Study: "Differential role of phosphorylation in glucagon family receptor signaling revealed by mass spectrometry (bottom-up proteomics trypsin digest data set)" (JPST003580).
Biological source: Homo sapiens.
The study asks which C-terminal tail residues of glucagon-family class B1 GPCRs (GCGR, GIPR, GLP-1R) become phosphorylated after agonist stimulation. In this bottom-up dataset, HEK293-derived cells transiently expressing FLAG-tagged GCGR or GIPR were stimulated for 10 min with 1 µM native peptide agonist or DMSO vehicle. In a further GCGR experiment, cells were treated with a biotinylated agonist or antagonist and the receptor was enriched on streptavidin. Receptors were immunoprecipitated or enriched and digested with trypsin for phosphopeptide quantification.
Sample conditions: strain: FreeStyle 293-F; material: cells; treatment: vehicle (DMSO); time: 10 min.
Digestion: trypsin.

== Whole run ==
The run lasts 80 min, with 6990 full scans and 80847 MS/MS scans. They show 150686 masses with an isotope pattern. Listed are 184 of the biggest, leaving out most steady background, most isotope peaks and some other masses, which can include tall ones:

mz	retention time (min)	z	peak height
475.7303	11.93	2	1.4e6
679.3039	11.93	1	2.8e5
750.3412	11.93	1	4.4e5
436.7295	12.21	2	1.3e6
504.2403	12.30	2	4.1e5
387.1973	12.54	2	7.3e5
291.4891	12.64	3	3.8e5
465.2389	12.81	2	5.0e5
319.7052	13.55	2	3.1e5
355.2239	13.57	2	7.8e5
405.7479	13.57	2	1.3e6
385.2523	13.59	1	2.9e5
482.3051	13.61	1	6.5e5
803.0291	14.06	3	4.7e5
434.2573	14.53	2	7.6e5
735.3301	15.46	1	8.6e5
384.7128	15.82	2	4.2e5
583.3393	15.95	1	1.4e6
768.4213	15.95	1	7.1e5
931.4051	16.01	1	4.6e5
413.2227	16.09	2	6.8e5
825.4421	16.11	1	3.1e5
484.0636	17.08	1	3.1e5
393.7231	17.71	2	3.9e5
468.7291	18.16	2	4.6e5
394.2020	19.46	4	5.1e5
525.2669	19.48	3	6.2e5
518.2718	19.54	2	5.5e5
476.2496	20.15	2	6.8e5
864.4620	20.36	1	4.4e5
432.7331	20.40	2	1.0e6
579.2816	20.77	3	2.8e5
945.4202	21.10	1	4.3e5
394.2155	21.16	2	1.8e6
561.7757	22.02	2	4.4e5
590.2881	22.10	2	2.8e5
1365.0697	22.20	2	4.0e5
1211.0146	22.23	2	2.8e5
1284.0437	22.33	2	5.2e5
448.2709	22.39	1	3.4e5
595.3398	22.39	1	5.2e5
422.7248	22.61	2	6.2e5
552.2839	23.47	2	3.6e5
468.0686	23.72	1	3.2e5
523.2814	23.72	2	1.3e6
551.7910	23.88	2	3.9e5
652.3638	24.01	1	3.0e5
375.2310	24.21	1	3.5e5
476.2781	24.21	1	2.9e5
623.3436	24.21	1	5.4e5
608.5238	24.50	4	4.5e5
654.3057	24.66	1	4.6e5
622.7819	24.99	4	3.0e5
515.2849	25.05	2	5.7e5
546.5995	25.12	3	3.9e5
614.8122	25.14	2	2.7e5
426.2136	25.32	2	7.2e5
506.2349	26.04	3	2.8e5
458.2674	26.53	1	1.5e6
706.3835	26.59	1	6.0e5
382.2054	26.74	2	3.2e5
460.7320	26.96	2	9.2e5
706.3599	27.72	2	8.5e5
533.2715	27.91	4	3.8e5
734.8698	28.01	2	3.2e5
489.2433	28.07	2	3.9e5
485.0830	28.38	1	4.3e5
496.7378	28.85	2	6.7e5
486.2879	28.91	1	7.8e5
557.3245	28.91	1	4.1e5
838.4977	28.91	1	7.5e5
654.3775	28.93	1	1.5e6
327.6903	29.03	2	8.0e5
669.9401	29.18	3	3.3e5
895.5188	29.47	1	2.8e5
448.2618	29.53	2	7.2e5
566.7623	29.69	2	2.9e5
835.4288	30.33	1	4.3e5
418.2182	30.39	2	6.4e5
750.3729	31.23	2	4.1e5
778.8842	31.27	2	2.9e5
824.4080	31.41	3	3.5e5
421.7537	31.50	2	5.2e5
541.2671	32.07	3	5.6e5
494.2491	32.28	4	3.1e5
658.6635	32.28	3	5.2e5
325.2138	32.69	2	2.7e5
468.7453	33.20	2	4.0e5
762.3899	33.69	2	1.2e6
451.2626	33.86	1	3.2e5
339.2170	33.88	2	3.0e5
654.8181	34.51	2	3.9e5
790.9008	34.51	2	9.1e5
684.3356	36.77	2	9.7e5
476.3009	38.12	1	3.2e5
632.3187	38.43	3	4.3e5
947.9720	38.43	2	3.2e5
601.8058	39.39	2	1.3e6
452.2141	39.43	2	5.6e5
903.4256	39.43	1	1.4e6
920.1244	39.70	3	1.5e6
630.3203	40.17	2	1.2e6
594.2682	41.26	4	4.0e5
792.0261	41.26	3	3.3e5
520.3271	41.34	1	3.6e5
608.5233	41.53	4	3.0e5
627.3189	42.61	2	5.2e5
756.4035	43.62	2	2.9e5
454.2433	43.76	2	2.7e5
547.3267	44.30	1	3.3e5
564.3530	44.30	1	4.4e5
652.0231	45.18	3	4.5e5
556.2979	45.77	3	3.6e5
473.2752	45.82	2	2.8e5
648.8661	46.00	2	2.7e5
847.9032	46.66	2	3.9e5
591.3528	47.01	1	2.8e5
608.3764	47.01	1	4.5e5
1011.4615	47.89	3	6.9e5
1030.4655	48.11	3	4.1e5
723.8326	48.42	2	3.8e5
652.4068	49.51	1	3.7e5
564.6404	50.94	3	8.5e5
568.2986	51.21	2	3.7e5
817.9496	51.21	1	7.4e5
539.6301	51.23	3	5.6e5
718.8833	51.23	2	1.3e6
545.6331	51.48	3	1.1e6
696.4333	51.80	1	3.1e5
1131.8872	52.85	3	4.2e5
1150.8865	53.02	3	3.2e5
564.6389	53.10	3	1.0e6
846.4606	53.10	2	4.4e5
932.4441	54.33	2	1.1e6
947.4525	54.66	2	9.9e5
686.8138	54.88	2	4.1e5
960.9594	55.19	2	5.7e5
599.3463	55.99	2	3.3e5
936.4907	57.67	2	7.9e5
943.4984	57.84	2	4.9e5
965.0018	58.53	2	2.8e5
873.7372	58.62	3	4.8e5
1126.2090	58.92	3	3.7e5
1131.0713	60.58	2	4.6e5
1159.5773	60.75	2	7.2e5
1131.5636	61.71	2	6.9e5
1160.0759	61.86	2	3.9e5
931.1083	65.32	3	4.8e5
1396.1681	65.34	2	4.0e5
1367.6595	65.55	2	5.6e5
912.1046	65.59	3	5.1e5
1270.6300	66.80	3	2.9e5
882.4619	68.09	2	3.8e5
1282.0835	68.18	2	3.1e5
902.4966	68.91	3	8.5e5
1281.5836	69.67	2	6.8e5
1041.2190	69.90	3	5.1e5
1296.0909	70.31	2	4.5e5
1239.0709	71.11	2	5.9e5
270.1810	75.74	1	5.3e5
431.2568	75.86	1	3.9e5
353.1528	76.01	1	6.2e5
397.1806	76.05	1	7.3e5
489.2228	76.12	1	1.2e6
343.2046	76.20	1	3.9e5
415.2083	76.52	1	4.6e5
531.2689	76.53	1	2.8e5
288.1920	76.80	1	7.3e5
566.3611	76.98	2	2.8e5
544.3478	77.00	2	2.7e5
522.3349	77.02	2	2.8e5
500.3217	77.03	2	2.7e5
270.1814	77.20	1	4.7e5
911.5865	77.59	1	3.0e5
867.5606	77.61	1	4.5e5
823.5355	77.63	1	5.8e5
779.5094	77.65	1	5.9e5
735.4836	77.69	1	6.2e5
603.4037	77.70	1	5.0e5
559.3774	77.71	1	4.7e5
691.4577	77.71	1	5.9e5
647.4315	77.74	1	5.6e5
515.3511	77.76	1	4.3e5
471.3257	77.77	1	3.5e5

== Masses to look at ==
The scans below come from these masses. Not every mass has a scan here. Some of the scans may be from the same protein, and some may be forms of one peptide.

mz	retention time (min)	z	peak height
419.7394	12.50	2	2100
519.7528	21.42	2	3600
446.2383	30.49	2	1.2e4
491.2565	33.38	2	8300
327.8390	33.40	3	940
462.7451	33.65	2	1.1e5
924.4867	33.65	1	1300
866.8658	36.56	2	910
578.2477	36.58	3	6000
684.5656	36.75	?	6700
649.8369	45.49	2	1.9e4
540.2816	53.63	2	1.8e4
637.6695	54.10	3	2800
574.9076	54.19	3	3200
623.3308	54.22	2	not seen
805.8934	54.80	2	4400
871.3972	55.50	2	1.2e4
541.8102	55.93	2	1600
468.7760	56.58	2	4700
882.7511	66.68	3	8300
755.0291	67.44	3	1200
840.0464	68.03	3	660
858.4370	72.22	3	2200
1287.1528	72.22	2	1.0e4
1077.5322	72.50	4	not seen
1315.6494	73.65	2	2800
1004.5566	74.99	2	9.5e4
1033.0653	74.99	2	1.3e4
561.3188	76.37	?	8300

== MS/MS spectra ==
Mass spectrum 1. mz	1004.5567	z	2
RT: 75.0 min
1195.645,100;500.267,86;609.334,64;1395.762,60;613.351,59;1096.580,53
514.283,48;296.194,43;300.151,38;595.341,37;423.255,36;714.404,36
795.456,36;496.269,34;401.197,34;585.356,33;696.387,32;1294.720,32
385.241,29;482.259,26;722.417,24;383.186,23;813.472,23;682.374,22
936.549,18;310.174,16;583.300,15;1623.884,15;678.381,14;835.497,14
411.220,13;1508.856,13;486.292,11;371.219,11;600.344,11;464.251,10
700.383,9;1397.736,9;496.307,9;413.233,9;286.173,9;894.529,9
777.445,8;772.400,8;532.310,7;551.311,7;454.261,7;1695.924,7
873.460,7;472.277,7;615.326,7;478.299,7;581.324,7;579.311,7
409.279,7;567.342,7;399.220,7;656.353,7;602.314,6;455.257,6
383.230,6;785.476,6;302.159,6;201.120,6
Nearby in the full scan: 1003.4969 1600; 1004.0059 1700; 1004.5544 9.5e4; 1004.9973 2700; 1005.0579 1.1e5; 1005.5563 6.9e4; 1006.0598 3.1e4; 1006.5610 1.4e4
Plausible peptides:
* VTLADITVVC(+57.02)TLLWLYK	99%
Fragment ions:
1195.645 → y9
500.267 → b5
609.334 → y4
1395.762 → y11
613.351 → b6
1096.580 → y8
296.194 → b3-18
300.151 → LAD internal
595.341 → b6-18
423.255 → y3
714.404 → b7
795.456 → b8-18
401.197 → TLAD internal
585.356 → a6
696.387 → b7-18
1294.720 → y10
385.241 → b4
482.259 → b5-18
722.417 → y5
813.472 → b8
936.549 → y7
310.174 → y2
1623.884 → y13
835.497 → y6
1508.856 → y12
413.233 → LADI internal
286.173 → TLA internal
894.529 → b9-18
785.476 → a8
201.120 → b2

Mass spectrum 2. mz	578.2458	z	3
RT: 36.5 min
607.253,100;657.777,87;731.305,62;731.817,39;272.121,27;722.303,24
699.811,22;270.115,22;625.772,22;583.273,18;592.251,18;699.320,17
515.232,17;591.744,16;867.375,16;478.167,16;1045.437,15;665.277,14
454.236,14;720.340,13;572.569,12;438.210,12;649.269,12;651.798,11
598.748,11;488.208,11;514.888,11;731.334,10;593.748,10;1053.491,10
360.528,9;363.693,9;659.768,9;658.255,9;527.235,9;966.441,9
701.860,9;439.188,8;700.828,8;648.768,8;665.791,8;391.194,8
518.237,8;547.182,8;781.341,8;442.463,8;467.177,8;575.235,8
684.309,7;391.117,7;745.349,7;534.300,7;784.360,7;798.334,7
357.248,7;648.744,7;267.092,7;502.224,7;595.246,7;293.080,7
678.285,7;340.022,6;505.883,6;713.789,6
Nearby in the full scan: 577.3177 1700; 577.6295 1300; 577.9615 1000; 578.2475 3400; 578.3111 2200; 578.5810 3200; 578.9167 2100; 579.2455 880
Plausible peptides:
* GDVFTC(+57.02)SVM(+15.99)HEALHN	99%
Fragment ions:
607.253 → y10^2
657.777 → y11^2
731.305 → y12^2
272.121 → b3
722.303 → y12-18^2
270.115 → y2
625.772 → y11-64^2
583.273 → y5
867.375 → y7
454.236 → y4
720.340 → y6
572.569 → parent-17^3
649.269 → y11-17^2
598.748 → y10-17^2
1053.491 → y9
527.235 → y9^2
966.441 → y8
648.768 → y11-18^2
518.237 → y9-18^2
502.224 → b5-18

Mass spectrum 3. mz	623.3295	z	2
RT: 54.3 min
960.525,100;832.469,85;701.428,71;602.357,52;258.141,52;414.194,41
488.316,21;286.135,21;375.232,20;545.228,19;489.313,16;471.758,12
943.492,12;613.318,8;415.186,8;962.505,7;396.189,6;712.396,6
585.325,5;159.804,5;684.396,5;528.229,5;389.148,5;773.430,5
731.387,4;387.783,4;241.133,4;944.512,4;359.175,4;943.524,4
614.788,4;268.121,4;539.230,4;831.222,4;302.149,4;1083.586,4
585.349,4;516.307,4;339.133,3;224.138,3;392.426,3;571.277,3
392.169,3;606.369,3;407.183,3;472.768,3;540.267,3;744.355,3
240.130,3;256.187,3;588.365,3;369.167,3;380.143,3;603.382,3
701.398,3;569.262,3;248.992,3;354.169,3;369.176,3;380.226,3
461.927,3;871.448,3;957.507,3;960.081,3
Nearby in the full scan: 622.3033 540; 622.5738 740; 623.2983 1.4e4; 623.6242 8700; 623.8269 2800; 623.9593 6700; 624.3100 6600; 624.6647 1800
Plausible peptides:
* (+57.02)-DLQMVNISLR	70%
Fragment ions:
960.525 → y8
832.469 → y7
701.428 → y6
602.357 → y5
258.141 → a2
414.194 → b3
488.316 → y4
286.135 → b2
375.232 → y3
545.228 → b4
471.758 → y8-18^2
943.492 → y8-17
396.189 → b3-18
585.325 → y5-17
684.396 → y6-17
359.175 → QMV internal

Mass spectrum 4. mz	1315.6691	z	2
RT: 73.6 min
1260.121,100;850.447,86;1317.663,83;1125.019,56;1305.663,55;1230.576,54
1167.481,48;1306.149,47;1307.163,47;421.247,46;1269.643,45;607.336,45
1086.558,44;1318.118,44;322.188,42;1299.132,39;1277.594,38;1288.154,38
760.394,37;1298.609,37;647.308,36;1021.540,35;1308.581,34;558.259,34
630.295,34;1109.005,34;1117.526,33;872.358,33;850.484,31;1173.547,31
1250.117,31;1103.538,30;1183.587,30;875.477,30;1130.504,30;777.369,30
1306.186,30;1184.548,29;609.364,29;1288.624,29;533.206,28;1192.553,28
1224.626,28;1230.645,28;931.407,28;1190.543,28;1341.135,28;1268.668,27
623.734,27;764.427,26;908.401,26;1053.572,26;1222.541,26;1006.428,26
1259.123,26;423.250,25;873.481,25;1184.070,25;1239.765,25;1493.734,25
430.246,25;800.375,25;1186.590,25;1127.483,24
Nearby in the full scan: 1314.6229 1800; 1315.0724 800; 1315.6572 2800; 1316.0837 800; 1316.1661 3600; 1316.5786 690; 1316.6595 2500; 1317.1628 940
Plausible peptides: unknown

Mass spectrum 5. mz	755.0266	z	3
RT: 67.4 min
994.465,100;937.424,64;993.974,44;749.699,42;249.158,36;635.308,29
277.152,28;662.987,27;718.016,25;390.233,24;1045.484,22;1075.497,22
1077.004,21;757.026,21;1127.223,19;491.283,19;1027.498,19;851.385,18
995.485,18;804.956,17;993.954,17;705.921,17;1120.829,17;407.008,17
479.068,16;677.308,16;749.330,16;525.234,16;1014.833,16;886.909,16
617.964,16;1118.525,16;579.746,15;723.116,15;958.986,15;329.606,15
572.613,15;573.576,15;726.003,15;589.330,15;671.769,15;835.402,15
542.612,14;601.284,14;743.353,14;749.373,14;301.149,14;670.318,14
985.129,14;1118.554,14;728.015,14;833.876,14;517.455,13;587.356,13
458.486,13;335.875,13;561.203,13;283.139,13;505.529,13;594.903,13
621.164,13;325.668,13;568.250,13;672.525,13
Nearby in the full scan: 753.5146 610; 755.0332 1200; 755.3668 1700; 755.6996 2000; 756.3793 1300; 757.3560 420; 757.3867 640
Plausible peptides: no reliable match

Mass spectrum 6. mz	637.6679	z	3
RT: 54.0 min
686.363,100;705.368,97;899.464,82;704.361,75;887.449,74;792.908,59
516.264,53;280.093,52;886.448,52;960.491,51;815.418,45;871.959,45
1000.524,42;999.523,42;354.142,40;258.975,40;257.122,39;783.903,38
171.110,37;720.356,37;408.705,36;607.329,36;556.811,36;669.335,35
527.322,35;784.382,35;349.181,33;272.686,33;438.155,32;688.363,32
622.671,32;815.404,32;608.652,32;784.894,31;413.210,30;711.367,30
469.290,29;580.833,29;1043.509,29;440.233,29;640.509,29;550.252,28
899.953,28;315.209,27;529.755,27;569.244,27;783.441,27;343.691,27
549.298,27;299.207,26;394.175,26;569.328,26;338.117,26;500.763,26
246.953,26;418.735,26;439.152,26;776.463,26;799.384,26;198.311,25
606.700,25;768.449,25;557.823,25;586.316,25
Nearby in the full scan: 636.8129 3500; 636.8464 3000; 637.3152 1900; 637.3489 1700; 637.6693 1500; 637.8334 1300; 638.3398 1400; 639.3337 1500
Plausible peptides:
* IGGVQQDTILAEGLH(+57.02)FR	70%
Fragment ions:
686.363 → y5
899.464 → y16^2
792.908 → y13^2
516.264 → y3
886.448 → y7
815.418 → y6
1000.524 → y8 iso1
999.523 → y8
783.903 → y13-18^2
171.110 → b2
720.356 → y12-17^2
607.329 → y10^2
556.811 → y9^2
669.335 → y5-17
784.382 → y13-17^2
413.210 → GVQQ internal
343.691 → y5^2
799.384 → b8

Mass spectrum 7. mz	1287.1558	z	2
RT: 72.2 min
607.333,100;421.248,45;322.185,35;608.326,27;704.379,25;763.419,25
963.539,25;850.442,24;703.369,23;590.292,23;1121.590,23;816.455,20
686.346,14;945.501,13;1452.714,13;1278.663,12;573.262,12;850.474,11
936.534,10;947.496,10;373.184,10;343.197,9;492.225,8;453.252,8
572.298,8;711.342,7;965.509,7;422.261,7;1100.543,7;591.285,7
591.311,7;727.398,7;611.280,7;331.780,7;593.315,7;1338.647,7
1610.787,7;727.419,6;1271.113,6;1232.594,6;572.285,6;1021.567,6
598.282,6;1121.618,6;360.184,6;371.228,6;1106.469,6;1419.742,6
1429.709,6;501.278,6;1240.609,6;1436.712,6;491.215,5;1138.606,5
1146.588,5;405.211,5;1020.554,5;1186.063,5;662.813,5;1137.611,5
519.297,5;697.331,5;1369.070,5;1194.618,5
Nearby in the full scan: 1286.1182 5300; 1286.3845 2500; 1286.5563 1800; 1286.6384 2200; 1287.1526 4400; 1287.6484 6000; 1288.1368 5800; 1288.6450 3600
Plausible peptides:
* NAFASVILFGTNNSSSISGVWVFR	99%
Fragment ions:
607.333 → y4
421.248 → y3
322.185 → y2
763.419 → y6
963.539 → b9
850.442 → y7
703.369 → b7
590.292 → b6
1121.590 → b11
816.455 → b8
686.346 → b7-17
945.501 → b9-18
1452.714 → y13
1278.663 → parent-17^2
573.262 → b6-17
1610.787 → b16
572.285 → b6-18
371.228 → ASVI internal
1436.712 → b14
1138.606 → y10 iso1
405.211 → FASV internal
1020.554 → b10
1137.611 → y10
1194.618 → y22^2

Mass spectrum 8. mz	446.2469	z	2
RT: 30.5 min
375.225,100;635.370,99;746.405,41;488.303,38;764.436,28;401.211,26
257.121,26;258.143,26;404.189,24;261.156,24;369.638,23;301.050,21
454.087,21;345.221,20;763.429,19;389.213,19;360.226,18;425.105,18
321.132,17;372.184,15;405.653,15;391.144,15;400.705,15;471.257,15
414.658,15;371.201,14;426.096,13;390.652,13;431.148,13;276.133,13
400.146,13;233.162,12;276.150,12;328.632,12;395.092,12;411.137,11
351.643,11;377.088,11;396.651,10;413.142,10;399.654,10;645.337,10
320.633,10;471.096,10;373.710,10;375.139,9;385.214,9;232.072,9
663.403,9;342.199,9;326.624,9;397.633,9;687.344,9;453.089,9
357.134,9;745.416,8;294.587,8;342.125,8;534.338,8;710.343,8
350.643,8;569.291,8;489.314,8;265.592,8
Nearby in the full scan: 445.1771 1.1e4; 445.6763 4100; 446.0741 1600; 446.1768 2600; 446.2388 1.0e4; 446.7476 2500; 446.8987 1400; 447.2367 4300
Plausible peptides:
* (+57.02)-AQFLVEK	90%
Fragment ions:
635.370 → y5
746.405 → y6-17
488.303 → y4
257.121 → b2
258.143 → y2-18
404.189 → b3
763.429 → y6
389.213 → QFL internal
360.226 → FLV internal
276.150 → y2
342.199 → LVE internal
745.416 → y6-18

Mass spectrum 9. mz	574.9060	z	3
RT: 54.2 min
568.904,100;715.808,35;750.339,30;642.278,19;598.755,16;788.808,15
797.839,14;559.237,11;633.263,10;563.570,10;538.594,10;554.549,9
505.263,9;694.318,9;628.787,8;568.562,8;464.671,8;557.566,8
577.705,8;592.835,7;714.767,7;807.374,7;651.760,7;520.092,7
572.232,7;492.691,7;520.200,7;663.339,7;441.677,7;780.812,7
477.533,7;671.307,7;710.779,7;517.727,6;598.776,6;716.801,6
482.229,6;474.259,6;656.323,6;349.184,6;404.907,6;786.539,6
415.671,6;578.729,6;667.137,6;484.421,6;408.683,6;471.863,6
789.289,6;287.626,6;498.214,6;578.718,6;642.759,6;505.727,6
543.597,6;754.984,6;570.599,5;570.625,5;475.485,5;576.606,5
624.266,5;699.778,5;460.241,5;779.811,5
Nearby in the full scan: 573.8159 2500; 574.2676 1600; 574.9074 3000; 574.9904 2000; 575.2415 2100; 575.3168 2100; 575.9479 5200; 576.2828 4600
Plausible peptides:
* EYFSWEGAFQHVGK and a calcium ion in place of two protons (+37.947 Da), position not fixed by the fragments	40%
Fragment ions:
568.904 → parent-18^3
715.808 → y12^2
642.278 → y11^2
598.755 → y10^2
788.808 → b13^2
633.263 → y11-18^2
710.779 → b11^2
505.727 → y9^2
779.811 → b13-18^2

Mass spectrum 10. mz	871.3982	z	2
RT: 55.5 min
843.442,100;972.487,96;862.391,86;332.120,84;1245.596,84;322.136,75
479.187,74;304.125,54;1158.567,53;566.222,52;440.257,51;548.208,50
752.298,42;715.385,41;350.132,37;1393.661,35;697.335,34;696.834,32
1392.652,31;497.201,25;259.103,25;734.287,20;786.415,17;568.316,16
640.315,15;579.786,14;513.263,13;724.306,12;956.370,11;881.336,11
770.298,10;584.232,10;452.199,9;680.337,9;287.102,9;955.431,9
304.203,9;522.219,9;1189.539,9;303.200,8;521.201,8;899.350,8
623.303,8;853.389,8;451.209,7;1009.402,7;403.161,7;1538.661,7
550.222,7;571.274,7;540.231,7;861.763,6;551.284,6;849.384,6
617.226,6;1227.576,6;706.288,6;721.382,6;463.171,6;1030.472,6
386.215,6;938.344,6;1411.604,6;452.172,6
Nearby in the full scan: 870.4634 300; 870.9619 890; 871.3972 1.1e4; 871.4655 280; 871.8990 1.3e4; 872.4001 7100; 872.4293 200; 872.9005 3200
Plausible peptides:
* (+57.02)-EYFSWEGAFQHVGK	60%
* E(+57.02)YFSWEGAFQHVGK	10%
Same sequence; the site is what is uncertain.
Fragment ions, assuming the first:
843.442 → y8
972.487 → y9
862.391 → parent-18^2
332.120 → b2-18
1245.596 → y11
322.136 → a2
479.187 → b3-18
1158.567 → y10
566.222 → b4-18
440.257 → y4
752.298 → b5-18
715.385 → y6
350.132 → b2
1393.661 → y12 iso1
697.335 → y12^2 iso1
696.834 → y12^2
1392.652 → y12
497.201 → b3
786.415 → y7
568.316 → y5
579.786 → y10^2
956.370 → b7
881.336 → b6-18
584.232 → b4
303.200 → y3
899.350 → b6
623.303 → y11^2
1009.402 → b8-18
403.161 → SWE internal
1538.661 → b12
571.274 → y10-17^2
551.284 → y5-17
1227.576 → y11-18

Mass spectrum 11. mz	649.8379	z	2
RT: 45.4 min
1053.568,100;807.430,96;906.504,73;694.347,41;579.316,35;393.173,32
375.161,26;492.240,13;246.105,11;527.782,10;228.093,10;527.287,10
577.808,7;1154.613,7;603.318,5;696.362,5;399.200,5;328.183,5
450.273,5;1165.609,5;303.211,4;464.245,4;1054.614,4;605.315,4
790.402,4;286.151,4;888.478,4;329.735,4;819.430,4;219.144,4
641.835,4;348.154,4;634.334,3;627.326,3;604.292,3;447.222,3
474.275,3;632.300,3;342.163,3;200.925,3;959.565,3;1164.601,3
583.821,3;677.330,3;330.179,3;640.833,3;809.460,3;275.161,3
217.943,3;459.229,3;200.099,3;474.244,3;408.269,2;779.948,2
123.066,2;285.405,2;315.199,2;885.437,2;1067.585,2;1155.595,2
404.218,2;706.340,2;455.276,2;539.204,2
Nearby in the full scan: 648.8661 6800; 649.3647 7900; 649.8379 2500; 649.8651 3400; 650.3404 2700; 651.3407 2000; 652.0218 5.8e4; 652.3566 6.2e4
Plausible peptides:
* (+57.02)-STFVLDEFKR	85%
Fragment ions:
1053.568 → y8
807.430 → y6
906.504 → y7
694.347 → y5
579.316 → y4
393.173 → b3
375.161 → b3-18
492.240 → b4
246.105 → b2
228.093 → b2-18
527.287 → y8^2
577.808 → y9^2
1154.613 → y9
328.183 → VLD internal
450.273 → y3
303.211 → y2
464.245 → a4
790.402 → y6-17
888.478 → y7-18
640.833 → parent-18^2
404.218 → y6^2

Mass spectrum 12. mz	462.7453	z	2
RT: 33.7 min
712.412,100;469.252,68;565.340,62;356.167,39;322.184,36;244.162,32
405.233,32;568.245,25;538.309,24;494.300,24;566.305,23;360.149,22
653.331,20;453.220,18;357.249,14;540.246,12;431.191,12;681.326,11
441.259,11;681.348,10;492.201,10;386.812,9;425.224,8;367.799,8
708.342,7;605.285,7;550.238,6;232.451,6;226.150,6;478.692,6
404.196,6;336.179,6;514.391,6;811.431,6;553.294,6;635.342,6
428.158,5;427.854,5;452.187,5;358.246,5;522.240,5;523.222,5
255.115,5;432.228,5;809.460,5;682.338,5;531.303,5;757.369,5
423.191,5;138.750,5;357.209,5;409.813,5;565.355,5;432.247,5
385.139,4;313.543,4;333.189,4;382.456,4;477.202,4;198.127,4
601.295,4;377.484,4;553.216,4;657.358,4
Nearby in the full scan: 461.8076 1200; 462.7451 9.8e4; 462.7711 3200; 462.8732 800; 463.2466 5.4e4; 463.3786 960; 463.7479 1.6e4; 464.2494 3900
Plausible peptides:
* DPFAHLPK	99%
Fragment ions:
712.412 → y6
469.252 → FAHL internal
565.340 → y5
356.167 → FAH internal
322.184 → AHL internal
244.162 → y2
405.233 → y7^2
568.245 → b5
494.300 → y4
566.305 → PFAHL internal
360.149 → b3
653.331 → a6
453.220 → PFAH internal
357.249 → y3
431.191 → b4
681.326 → b6
550.238 → b5-18
809.460 → y7

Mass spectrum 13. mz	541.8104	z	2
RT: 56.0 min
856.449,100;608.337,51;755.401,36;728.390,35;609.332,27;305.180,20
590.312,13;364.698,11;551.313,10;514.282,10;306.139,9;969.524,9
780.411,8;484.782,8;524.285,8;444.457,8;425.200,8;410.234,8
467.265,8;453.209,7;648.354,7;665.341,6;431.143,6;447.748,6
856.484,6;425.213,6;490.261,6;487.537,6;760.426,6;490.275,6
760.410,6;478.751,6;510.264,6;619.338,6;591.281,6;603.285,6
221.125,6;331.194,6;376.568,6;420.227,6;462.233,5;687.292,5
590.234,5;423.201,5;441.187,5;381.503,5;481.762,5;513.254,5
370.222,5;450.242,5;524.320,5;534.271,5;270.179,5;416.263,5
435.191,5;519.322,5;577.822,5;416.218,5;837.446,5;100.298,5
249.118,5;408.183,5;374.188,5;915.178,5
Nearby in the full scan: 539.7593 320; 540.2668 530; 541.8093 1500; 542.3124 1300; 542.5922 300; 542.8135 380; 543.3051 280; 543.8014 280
Plausible peptides:
* ILTFGFVSAK	99%
Fragment ions:
856.449 → y8
608.337 → y6
755.401 → y7
305.180 → y3
551.313 → y5
969.524 → y9
453.209 → TFGF internal
760.426 → b7-18

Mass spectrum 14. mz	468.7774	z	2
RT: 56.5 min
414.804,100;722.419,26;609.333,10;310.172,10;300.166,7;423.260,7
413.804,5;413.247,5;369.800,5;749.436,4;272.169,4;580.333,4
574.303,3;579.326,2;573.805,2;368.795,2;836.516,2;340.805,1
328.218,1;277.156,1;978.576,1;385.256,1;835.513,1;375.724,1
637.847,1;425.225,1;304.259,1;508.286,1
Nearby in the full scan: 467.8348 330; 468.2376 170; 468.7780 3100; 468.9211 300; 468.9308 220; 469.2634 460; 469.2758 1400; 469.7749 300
Against scan 1, the neutral mass is about 1071.56 Da lighter. Recurring here: scan 1's y2, y3, y4, y5 and y6.
Plausible peptides:
* TLLWLYK	99%
Fragment ions:
722.419 → y5
609.333 → y4
310.172 → y2
423.260 → y3
328.218 → b3
835.513 → y6

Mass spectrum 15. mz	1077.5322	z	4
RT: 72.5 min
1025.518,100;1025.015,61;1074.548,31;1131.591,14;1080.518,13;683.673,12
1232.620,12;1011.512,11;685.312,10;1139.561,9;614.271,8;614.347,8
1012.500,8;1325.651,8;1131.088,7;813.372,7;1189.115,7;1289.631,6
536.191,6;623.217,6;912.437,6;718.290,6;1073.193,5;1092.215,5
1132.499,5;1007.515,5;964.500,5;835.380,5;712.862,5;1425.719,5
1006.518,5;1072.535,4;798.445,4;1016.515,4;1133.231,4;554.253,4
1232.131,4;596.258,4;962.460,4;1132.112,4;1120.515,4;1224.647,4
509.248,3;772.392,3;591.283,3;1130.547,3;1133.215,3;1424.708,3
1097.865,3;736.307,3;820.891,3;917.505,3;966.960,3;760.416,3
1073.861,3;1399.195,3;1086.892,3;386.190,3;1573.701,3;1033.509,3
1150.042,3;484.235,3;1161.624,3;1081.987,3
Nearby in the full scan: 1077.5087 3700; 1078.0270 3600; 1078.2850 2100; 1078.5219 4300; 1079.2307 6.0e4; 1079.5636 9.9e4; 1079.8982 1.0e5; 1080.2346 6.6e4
Plausible peptides:
* GSTPEAAAQVVQWVSFADSDIVPPASTWVFPTLGIM(+15.99)HHNK	90%
Fragment ions:
1025.518 → y18^2 iso1
1025.015 → y18^2
1074.548 → y19^2
1131.591 → y20^2 iso1
683.673 → y18^3
1011.512 → b11
685.312 → b8
1139.561 → b12
614.271 → b7
1325.651 → b13
1131.088 → y20^2
813.372 → b9
1289.631 → y23^2
912.437 → b10
835.380 → y7-17
1425.719 → b14 iso1
1016.515 → y18-17^2
1232.131 → y22^2
596.258 → b7-18
1424.708 → b14

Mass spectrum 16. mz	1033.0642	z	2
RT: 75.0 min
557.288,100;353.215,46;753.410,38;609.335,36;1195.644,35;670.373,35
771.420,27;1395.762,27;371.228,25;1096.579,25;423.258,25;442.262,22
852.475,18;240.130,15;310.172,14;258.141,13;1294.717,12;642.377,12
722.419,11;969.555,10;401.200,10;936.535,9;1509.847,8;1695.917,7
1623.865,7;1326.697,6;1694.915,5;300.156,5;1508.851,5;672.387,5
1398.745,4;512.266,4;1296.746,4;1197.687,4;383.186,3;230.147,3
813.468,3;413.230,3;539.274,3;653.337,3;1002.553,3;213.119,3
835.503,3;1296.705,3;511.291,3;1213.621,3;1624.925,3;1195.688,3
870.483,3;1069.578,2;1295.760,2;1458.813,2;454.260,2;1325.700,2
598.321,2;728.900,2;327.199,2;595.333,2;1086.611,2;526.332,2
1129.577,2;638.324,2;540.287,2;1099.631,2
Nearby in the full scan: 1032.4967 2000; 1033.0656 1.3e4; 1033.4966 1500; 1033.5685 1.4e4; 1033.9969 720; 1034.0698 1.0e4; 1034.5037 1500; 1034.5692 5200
Compared with scan 1, the neutral mass is about 57.01 Da heavier. Recurring here: scan 1's y6, y7, y8, y9, y10, y11, y12 and y13. Moved by the same mass: that scan's b2 to 258.141, b4 to 442.262, b5 to 557.288, b6 to 670.373, b7 to 771.420.
Plausible peptides:
* (+57.02)-VTLADITVVC(+57.02)TLLWLYK	75%
Fragment ions:
557.288 → b5
353.215 → b3-18
753.410 → b7-18
609.335 → y4
1195.644 → y9
670.373 → b6
771.420 → b7
1395.762 → y11
371.228 → b3
1096.579 → y8
423.258 → y3
442.262 → b4
852.475 → b8-18
240.130 → b2-18
310.172 → y2
258.141 → b2
1294.717 → y10
642.377 → a6
722.419 → y5
969.555 → b9
401.200 → TLAD internal
936.535 → y7
1509.847 → y12 iso1
1695.917 → y14 iso1
1623.865 → y13
1694.915 → y14
300.156 → LAD internal
1508.851 → y12
230.147 → a2
539.274 → b5-18
835.503 → y6
870.483 → b8
1325.700 → b12-18
598.321 → y9^2
526.332 → LLWL internal
1129.577 → b10
540.287 → y8-17^2

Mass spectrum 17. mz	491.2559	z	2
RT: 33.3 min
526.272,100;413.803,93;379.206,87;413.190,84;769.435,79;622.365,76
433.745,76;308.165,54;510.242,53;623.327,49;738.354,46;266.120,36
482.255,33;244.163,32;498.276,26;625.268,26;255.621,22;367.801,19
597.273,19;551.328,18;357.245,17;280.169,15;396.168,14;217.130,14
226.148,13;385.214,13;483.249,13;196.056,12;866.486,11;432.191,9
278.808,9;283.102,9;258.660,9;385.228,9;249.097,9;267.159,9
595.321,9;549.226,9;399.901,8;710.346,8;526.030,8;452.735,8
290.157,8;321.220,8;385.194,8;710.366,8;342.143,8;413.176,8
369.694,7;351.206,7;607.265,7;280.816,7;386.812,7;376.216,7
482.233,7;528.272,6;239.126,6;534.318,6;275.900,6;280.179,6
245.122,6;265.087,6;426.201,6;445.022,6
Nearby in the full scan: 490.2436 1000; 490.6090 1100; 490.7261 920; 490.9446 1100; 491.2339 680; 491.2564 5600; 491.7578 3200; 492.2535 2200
Against scan 12, this peptide measures about 57.02 Da heavier. The peaks in common include that scan's y2 and y3. Moved by the same mass: scan 12's b5 to 625.268, b6 to 738.354, y4 to 551.328, y5 to 622.365, y6 to 769.435.
Plausible peptides:
* DPFAH(+57.02)LPK	90%
Fragment ions:
526.272 → FAH(+57.02)L internal
379.206 → AH(+57.02)L internal
413.190 → FAH(+57.02) internal
769.435 → y6
622.365 → y5
433.745 → y7^2
510.242 → PFAH(+57.02) internal
623.327 → PFAH(+57.02)L internal
738.354 → b6
482.255 → parent-18^2
244.163 → y2
625.268 → b5
597.273 → a5
551.328 → y4
357.245 → y3
866.486 → y7
342.143 → b3-18
413.176 → b4-18
607.265 → b5-18

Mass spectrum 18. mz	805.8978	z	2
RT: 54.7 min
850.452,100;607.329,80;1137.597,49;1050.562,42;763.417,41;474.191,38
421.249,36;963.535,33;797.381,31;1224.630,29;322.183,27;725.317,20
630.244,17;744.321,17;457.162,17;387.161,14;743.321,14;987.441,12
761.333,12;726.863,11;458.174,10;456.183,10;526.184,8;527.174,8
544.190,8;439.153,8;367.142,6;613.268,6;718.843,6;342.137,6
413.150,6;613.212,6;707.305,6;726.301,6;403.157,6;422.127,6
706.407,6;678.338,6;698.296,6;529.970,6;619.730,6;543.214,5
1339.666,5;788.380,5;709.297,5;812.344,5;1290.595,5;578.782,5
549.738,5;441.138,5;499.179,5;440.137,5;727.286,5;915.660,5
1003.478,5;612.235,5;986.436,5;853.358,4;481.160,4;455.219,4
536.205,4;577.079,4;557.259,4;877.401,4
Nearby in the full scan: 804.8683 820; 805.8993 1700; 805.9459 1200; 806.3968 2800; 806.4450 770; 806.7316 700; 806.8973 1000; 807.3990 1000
Against scan 7, the neutral mass is about 962.52 Da lighter. Shared peaks include scan 7's y2, y3, y4, y6, y7 and y10. Shifted by that mass: scan 7's b14 to 474.191 (b5 here).
Plausible peptides:
* GTNNSSSISGVWVFR	99%
Fragment ions:
850.452 → y7
607.329 → y4
1137.597 → y10
1050.562 → y9
763.417 → y6
474.191 → b5
421.249 → y3
963.535 → y8
797.381 → parent-17^2
1224.630 → y11
322.183 → y2
630.244 → b7-18
744.321 → b8-17
457.162 → b5-17
387.161 → b4
743.321 → b8-18
987.441 → b11-17
761.333 → b8
726.863 → y13^2
456.183 → b5-18
544.190 → b6-17
403.157 → NNSS internal
706.407 → y5
543.214 → b6-18
986.436 → b11-18

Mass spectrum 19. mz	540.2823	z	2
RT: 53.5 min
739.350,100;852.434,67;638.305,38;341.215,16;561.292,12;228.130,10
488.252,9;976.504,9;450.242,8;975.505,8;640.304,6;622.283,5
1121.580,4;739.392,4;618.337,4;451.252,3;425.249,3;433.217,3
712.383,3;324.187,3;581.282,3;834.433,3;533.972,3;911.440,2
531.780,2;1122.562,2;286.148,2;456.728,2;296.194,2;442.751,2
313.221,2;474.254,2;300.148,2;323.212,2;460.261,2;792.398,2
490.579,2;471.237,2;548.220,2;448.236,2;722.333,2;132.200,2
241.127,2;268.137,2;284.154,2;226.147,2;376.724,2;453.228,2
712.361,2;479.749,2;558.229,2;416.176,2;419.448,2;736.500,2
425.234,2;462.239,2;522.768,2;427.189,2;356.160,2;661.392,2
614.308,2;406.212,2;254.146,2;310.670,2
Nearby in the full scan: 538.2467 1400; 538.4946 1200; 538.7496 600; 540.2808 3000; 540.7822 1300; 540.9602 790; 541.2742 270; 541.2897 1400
Plausible peptides:
* NLITGMFQR	99%
Fragment ions:
739.350 → y6
852.434 → y7
638.305 → y5
341.215 → b3
228.130 → b2
450.242 → y3
433.217 → y3-17
324.187 → b3-17
581.282 → y4
286.148 → y2-17
313.221 → a3
474.254 → y8-18^2
425.234 → b4-17

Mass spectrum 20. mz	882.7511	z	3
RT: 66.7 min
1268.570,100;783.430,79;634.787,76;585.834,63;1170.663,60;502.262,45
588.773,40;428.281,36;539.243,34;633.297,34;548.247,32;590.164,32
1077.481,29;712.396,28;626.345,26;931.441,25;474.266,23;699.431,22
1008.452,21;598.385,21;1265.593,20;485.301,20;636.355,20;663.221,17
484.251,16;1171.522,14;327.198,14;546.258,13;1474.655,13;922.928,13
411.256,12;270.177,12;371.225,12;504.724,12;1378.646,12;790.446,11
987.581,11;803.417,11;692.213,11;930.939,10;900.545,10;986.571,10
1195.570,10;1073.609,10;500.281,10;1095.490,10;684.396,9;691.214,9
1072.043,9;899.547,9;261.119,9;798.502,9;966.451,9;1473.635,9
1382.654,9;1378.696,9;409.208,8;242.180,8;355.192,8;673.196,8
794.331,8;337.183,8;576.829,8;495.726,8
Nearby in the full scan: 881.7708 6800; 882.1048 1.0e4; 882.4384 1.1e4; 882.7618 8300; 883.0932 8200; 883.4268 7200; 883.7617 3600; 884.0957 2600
Plausible peptides:
* (+57.02)-KYSNEDTLSVALPYFWEHFDK	15%
* KYSNE(+57.02)DTLSVALPYFWEHFDK	5%
* KYSNED(+57.02)TLSVALPYFWEHFDK	5%
Same sequence; the site is what is uncertain.
Fragment ions, assuming the first:
1268.570 → y9
634.787 → y9^2
588.773 → b10-18^2
539.243 → b9-18^2
633.297 → b11^2
548.247 → b9^2
1077.481 → b9-18
1008.452 → b8
1265.593 → b11
1171.522 → y8
546.258 → y4
371.225 → LSVA internal
504.724 → y7^2
1095.490 → b9
1378.696 → b12
409.208 → y3
794.331 → b6
495.726 → b8-18^2

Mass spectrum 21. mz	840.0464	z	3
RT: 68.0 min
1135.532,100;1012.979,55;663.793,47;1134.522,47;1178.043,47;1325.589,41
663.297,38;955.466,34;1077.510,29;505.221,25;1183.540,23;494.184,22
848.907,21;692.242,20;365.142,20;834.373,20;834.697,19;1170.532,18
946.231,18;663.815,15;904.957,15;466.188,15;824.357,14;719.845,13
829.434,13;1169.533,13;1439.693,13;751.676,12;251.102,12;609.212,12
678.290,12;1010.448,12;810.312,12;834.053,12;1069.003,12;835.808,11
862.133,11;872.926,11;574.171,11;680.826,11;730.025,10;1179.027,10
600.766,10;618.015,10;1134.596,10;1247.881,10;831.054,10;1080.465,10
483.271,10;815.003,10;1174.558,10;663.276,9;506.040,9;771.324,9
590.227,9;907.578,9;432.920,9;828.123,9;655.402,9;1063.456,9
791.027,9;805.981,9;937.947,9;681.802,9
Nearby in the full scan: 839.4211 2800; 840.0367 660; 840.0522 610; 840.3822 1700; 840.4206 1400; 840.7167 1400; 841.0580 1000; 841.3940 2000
Plausible peptides:
* YSNEDTLSVALPYFWEH(+57.02)FDK	25%
* YSNEDTLSVALPYFWE(+57.02)HFDK	5%
* YSNEDTLSVALPYFWEHFD(+57.02)K	5%
Same sequence; the site is what is uncertain.
Fragment ions, assuming the first:
1012.979 → y16^2
663.793 → y9^2 iso1
1134.522 → y18^2
1178.043 → y19^2
1325.589 → y9
663.297 → y9^2
955.466 → y15^2
1077.510 → y17^2
494.184 → b4
692.242 → b6-18
365.142 → b3
834.373 → parent-17^3
904.957 → y14^2
466.188 → a4
719.845 → y10^2
1169.533 → y19-17^2
251.102 → b2
609.212 → b5
834.053 → parent-18^3
1069.003 → y17-17^2
1080.465 → b10
1063.456 → b10-17

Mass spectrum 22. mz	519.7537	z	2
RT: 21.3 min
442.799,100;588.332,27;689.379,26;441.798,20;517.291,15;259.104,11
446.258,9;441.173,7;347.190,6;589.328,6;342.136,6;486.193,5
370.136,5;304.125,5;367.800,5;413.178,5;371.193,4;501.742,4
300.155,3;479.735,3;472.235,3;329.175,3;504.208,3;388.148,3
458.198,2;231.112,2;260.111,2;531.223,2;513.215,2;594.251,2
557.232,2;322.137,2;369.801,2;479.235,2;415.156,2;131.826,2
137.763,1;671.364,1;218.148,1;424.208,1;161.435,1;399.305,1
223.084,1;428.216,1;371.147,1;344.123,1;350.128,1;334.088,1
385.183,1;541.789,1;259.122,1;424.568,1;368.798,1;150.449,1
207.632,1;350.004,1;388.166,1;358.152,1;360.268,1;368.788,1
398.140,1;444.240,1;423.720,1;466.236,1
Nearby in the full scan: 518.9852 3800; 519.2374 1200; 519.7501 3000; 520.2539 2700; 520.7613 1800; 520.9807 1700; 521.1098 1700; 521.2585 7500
Plausible peptides:
* (+57.02)-EYTAAVEAK	70%
Fragment ions:
588.332 → y6
689.379 → y7
517.291 → y5
446.258 → y4
347.190 → y3
371.193 → AAVE internal
300.155 → AVE internal
329.175 → y3-18
504.208 → b4-18
322.137 → a2
671.364 → y7-18
218.148 → y2
350.128 → b2

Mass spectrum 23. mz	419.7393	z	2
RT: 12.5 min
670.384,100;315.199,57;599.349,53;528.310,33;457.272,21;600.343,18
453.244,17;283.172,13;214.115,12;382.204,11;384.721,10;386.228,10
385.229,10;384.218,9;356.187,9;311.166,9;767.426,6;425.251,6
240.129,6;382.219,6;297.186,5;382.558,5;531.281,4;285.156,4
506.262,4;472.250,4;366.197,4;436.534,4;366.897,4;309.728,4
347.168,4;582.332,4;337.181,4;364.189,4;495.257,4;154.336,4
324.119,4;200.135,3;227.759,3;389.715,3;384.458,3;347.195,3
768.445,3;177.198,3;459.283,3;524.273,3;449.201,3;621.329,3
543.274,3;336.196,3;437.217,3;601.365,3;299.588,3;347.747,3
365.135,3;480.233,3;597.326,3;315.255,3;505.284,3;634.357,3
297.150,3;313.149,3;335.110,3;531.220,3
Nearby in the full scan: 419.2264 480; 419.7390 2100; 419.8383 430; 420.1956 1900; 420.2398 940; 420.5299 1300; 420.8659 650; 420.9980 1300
Plausible peptides:
* APAAAAAPAK	99%
Fragment ions:
670.384 → y8
315.199 → y3
599.349 → y7
528.310 → y6
457.272 → y5
453.244 → b6
283.172 → a4
214.115 → AAA internal
382.204 → b5
386.228 → y4
384.218 → y9^2
311.166 → b4
767.426 → y9
240.129 → b3
297.186 → y3-18
506.262 → b7-18
582.332 → y7-17
364.189 → b5-18
524.273 → b7
621.329 → b8

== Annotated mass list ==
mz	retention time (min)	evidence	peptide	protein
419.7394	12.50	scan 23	APAAAAAPAK	RPLP0 (or a close relative)
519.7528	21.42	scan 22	(+57.02)-EYTAAVEAK (uncertain)	PHB2, if the peptide is right
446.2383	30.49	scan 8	(+57.02)-AQFLVEK	PHB2
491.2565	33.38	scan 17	DPFAH(+57.02)LPK	EEF1G
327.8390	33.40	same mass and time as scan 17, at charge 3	DPFAH(+57.02)LPK	EEF1G
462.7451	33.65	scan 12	DPFAHLPK	EEF1G
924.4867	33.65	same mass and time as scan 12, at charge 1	DPFAHLPK	EEF1G
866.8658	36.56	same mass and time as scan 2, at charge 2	GDVFTC(+57.02)SVM(+15.99)HEALHN	-
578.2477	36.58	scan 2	GDVFTC(+57.02)SVM(+15.99)HEALHN	-
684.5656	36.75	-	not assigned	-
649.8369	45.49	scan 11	(+57.02)-STFVLDEFKR	EEF1G
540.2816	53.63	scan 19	NLITGMFQR	EEF1G
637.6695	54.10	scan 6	IGGVQQDTILAEGLH(+57.02)FR (uncertain)	PHB2, if the peptide is right
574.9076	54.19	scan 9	EYFSWEGAFQHVGK, carrying a calcium ion in place of two protons (+37.947 Da) at an undetermined site (only a guess)	EEF1G, if the peptide is right
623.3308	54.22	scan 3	(+57.02)-DLQMVNISLR (uncertain)	PHB2, if the peptide is right
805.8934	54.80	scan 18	GTNNSSSISGVWVFR	EEF1G
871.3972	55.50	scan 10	(+57.02)-EYFSWEGAFQHVGK (uncertain)	EEF1G, if the peptide is right
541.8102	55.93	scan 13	ILTFGFVSAK	CEPT1
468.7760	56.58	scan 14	TLLWLYK	EEF1G
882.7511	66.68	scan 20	(+57.02)-KYSNEDTLSVALPYFWEHFDK (only a guess)	EEF1G, if the peptide is right
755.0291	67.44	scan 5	not assigned	-
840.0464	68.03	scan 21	YSNEDTLSVALPYFWEH(+57.02)FDK (only a guess)	EEF1G, if the peptide is right
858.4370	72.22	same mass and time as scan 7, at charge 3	NAFASVILFGTNNSSSISGVWVFR	EEF1G
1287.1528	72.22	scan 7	NAFASVILFGTNNSSSISGVWVFR	EEF1G
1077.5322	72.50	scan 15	GSTPEAAAQVVQWVSFADSDIVPPASTWVFPTLGIM(+15.99)HHNK	EEF1G
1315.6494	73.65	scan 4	not assigned	-
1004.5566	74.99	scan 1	VTLADITVVC(+57.02)TLLWLYK	EEF1G
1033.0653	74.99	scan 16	(+57.02)-VTLADITVVC(+57.02)TLLWLYK (uncertain)	EEF1G, if the peptide is right
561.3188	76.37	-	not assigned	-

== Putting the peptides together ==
- Scans 1, 7, 11, 12, 14, 15, 17, 18 and 19: 8 peptides of Elongation factor 1-gamma (EEF1G, P26641). These scans cover residues 86-125, 157-173, 278-295, 340-348 and 355-378 of its 437 residues. Scans 9, 10, 16, 20 and 21 may belong here too.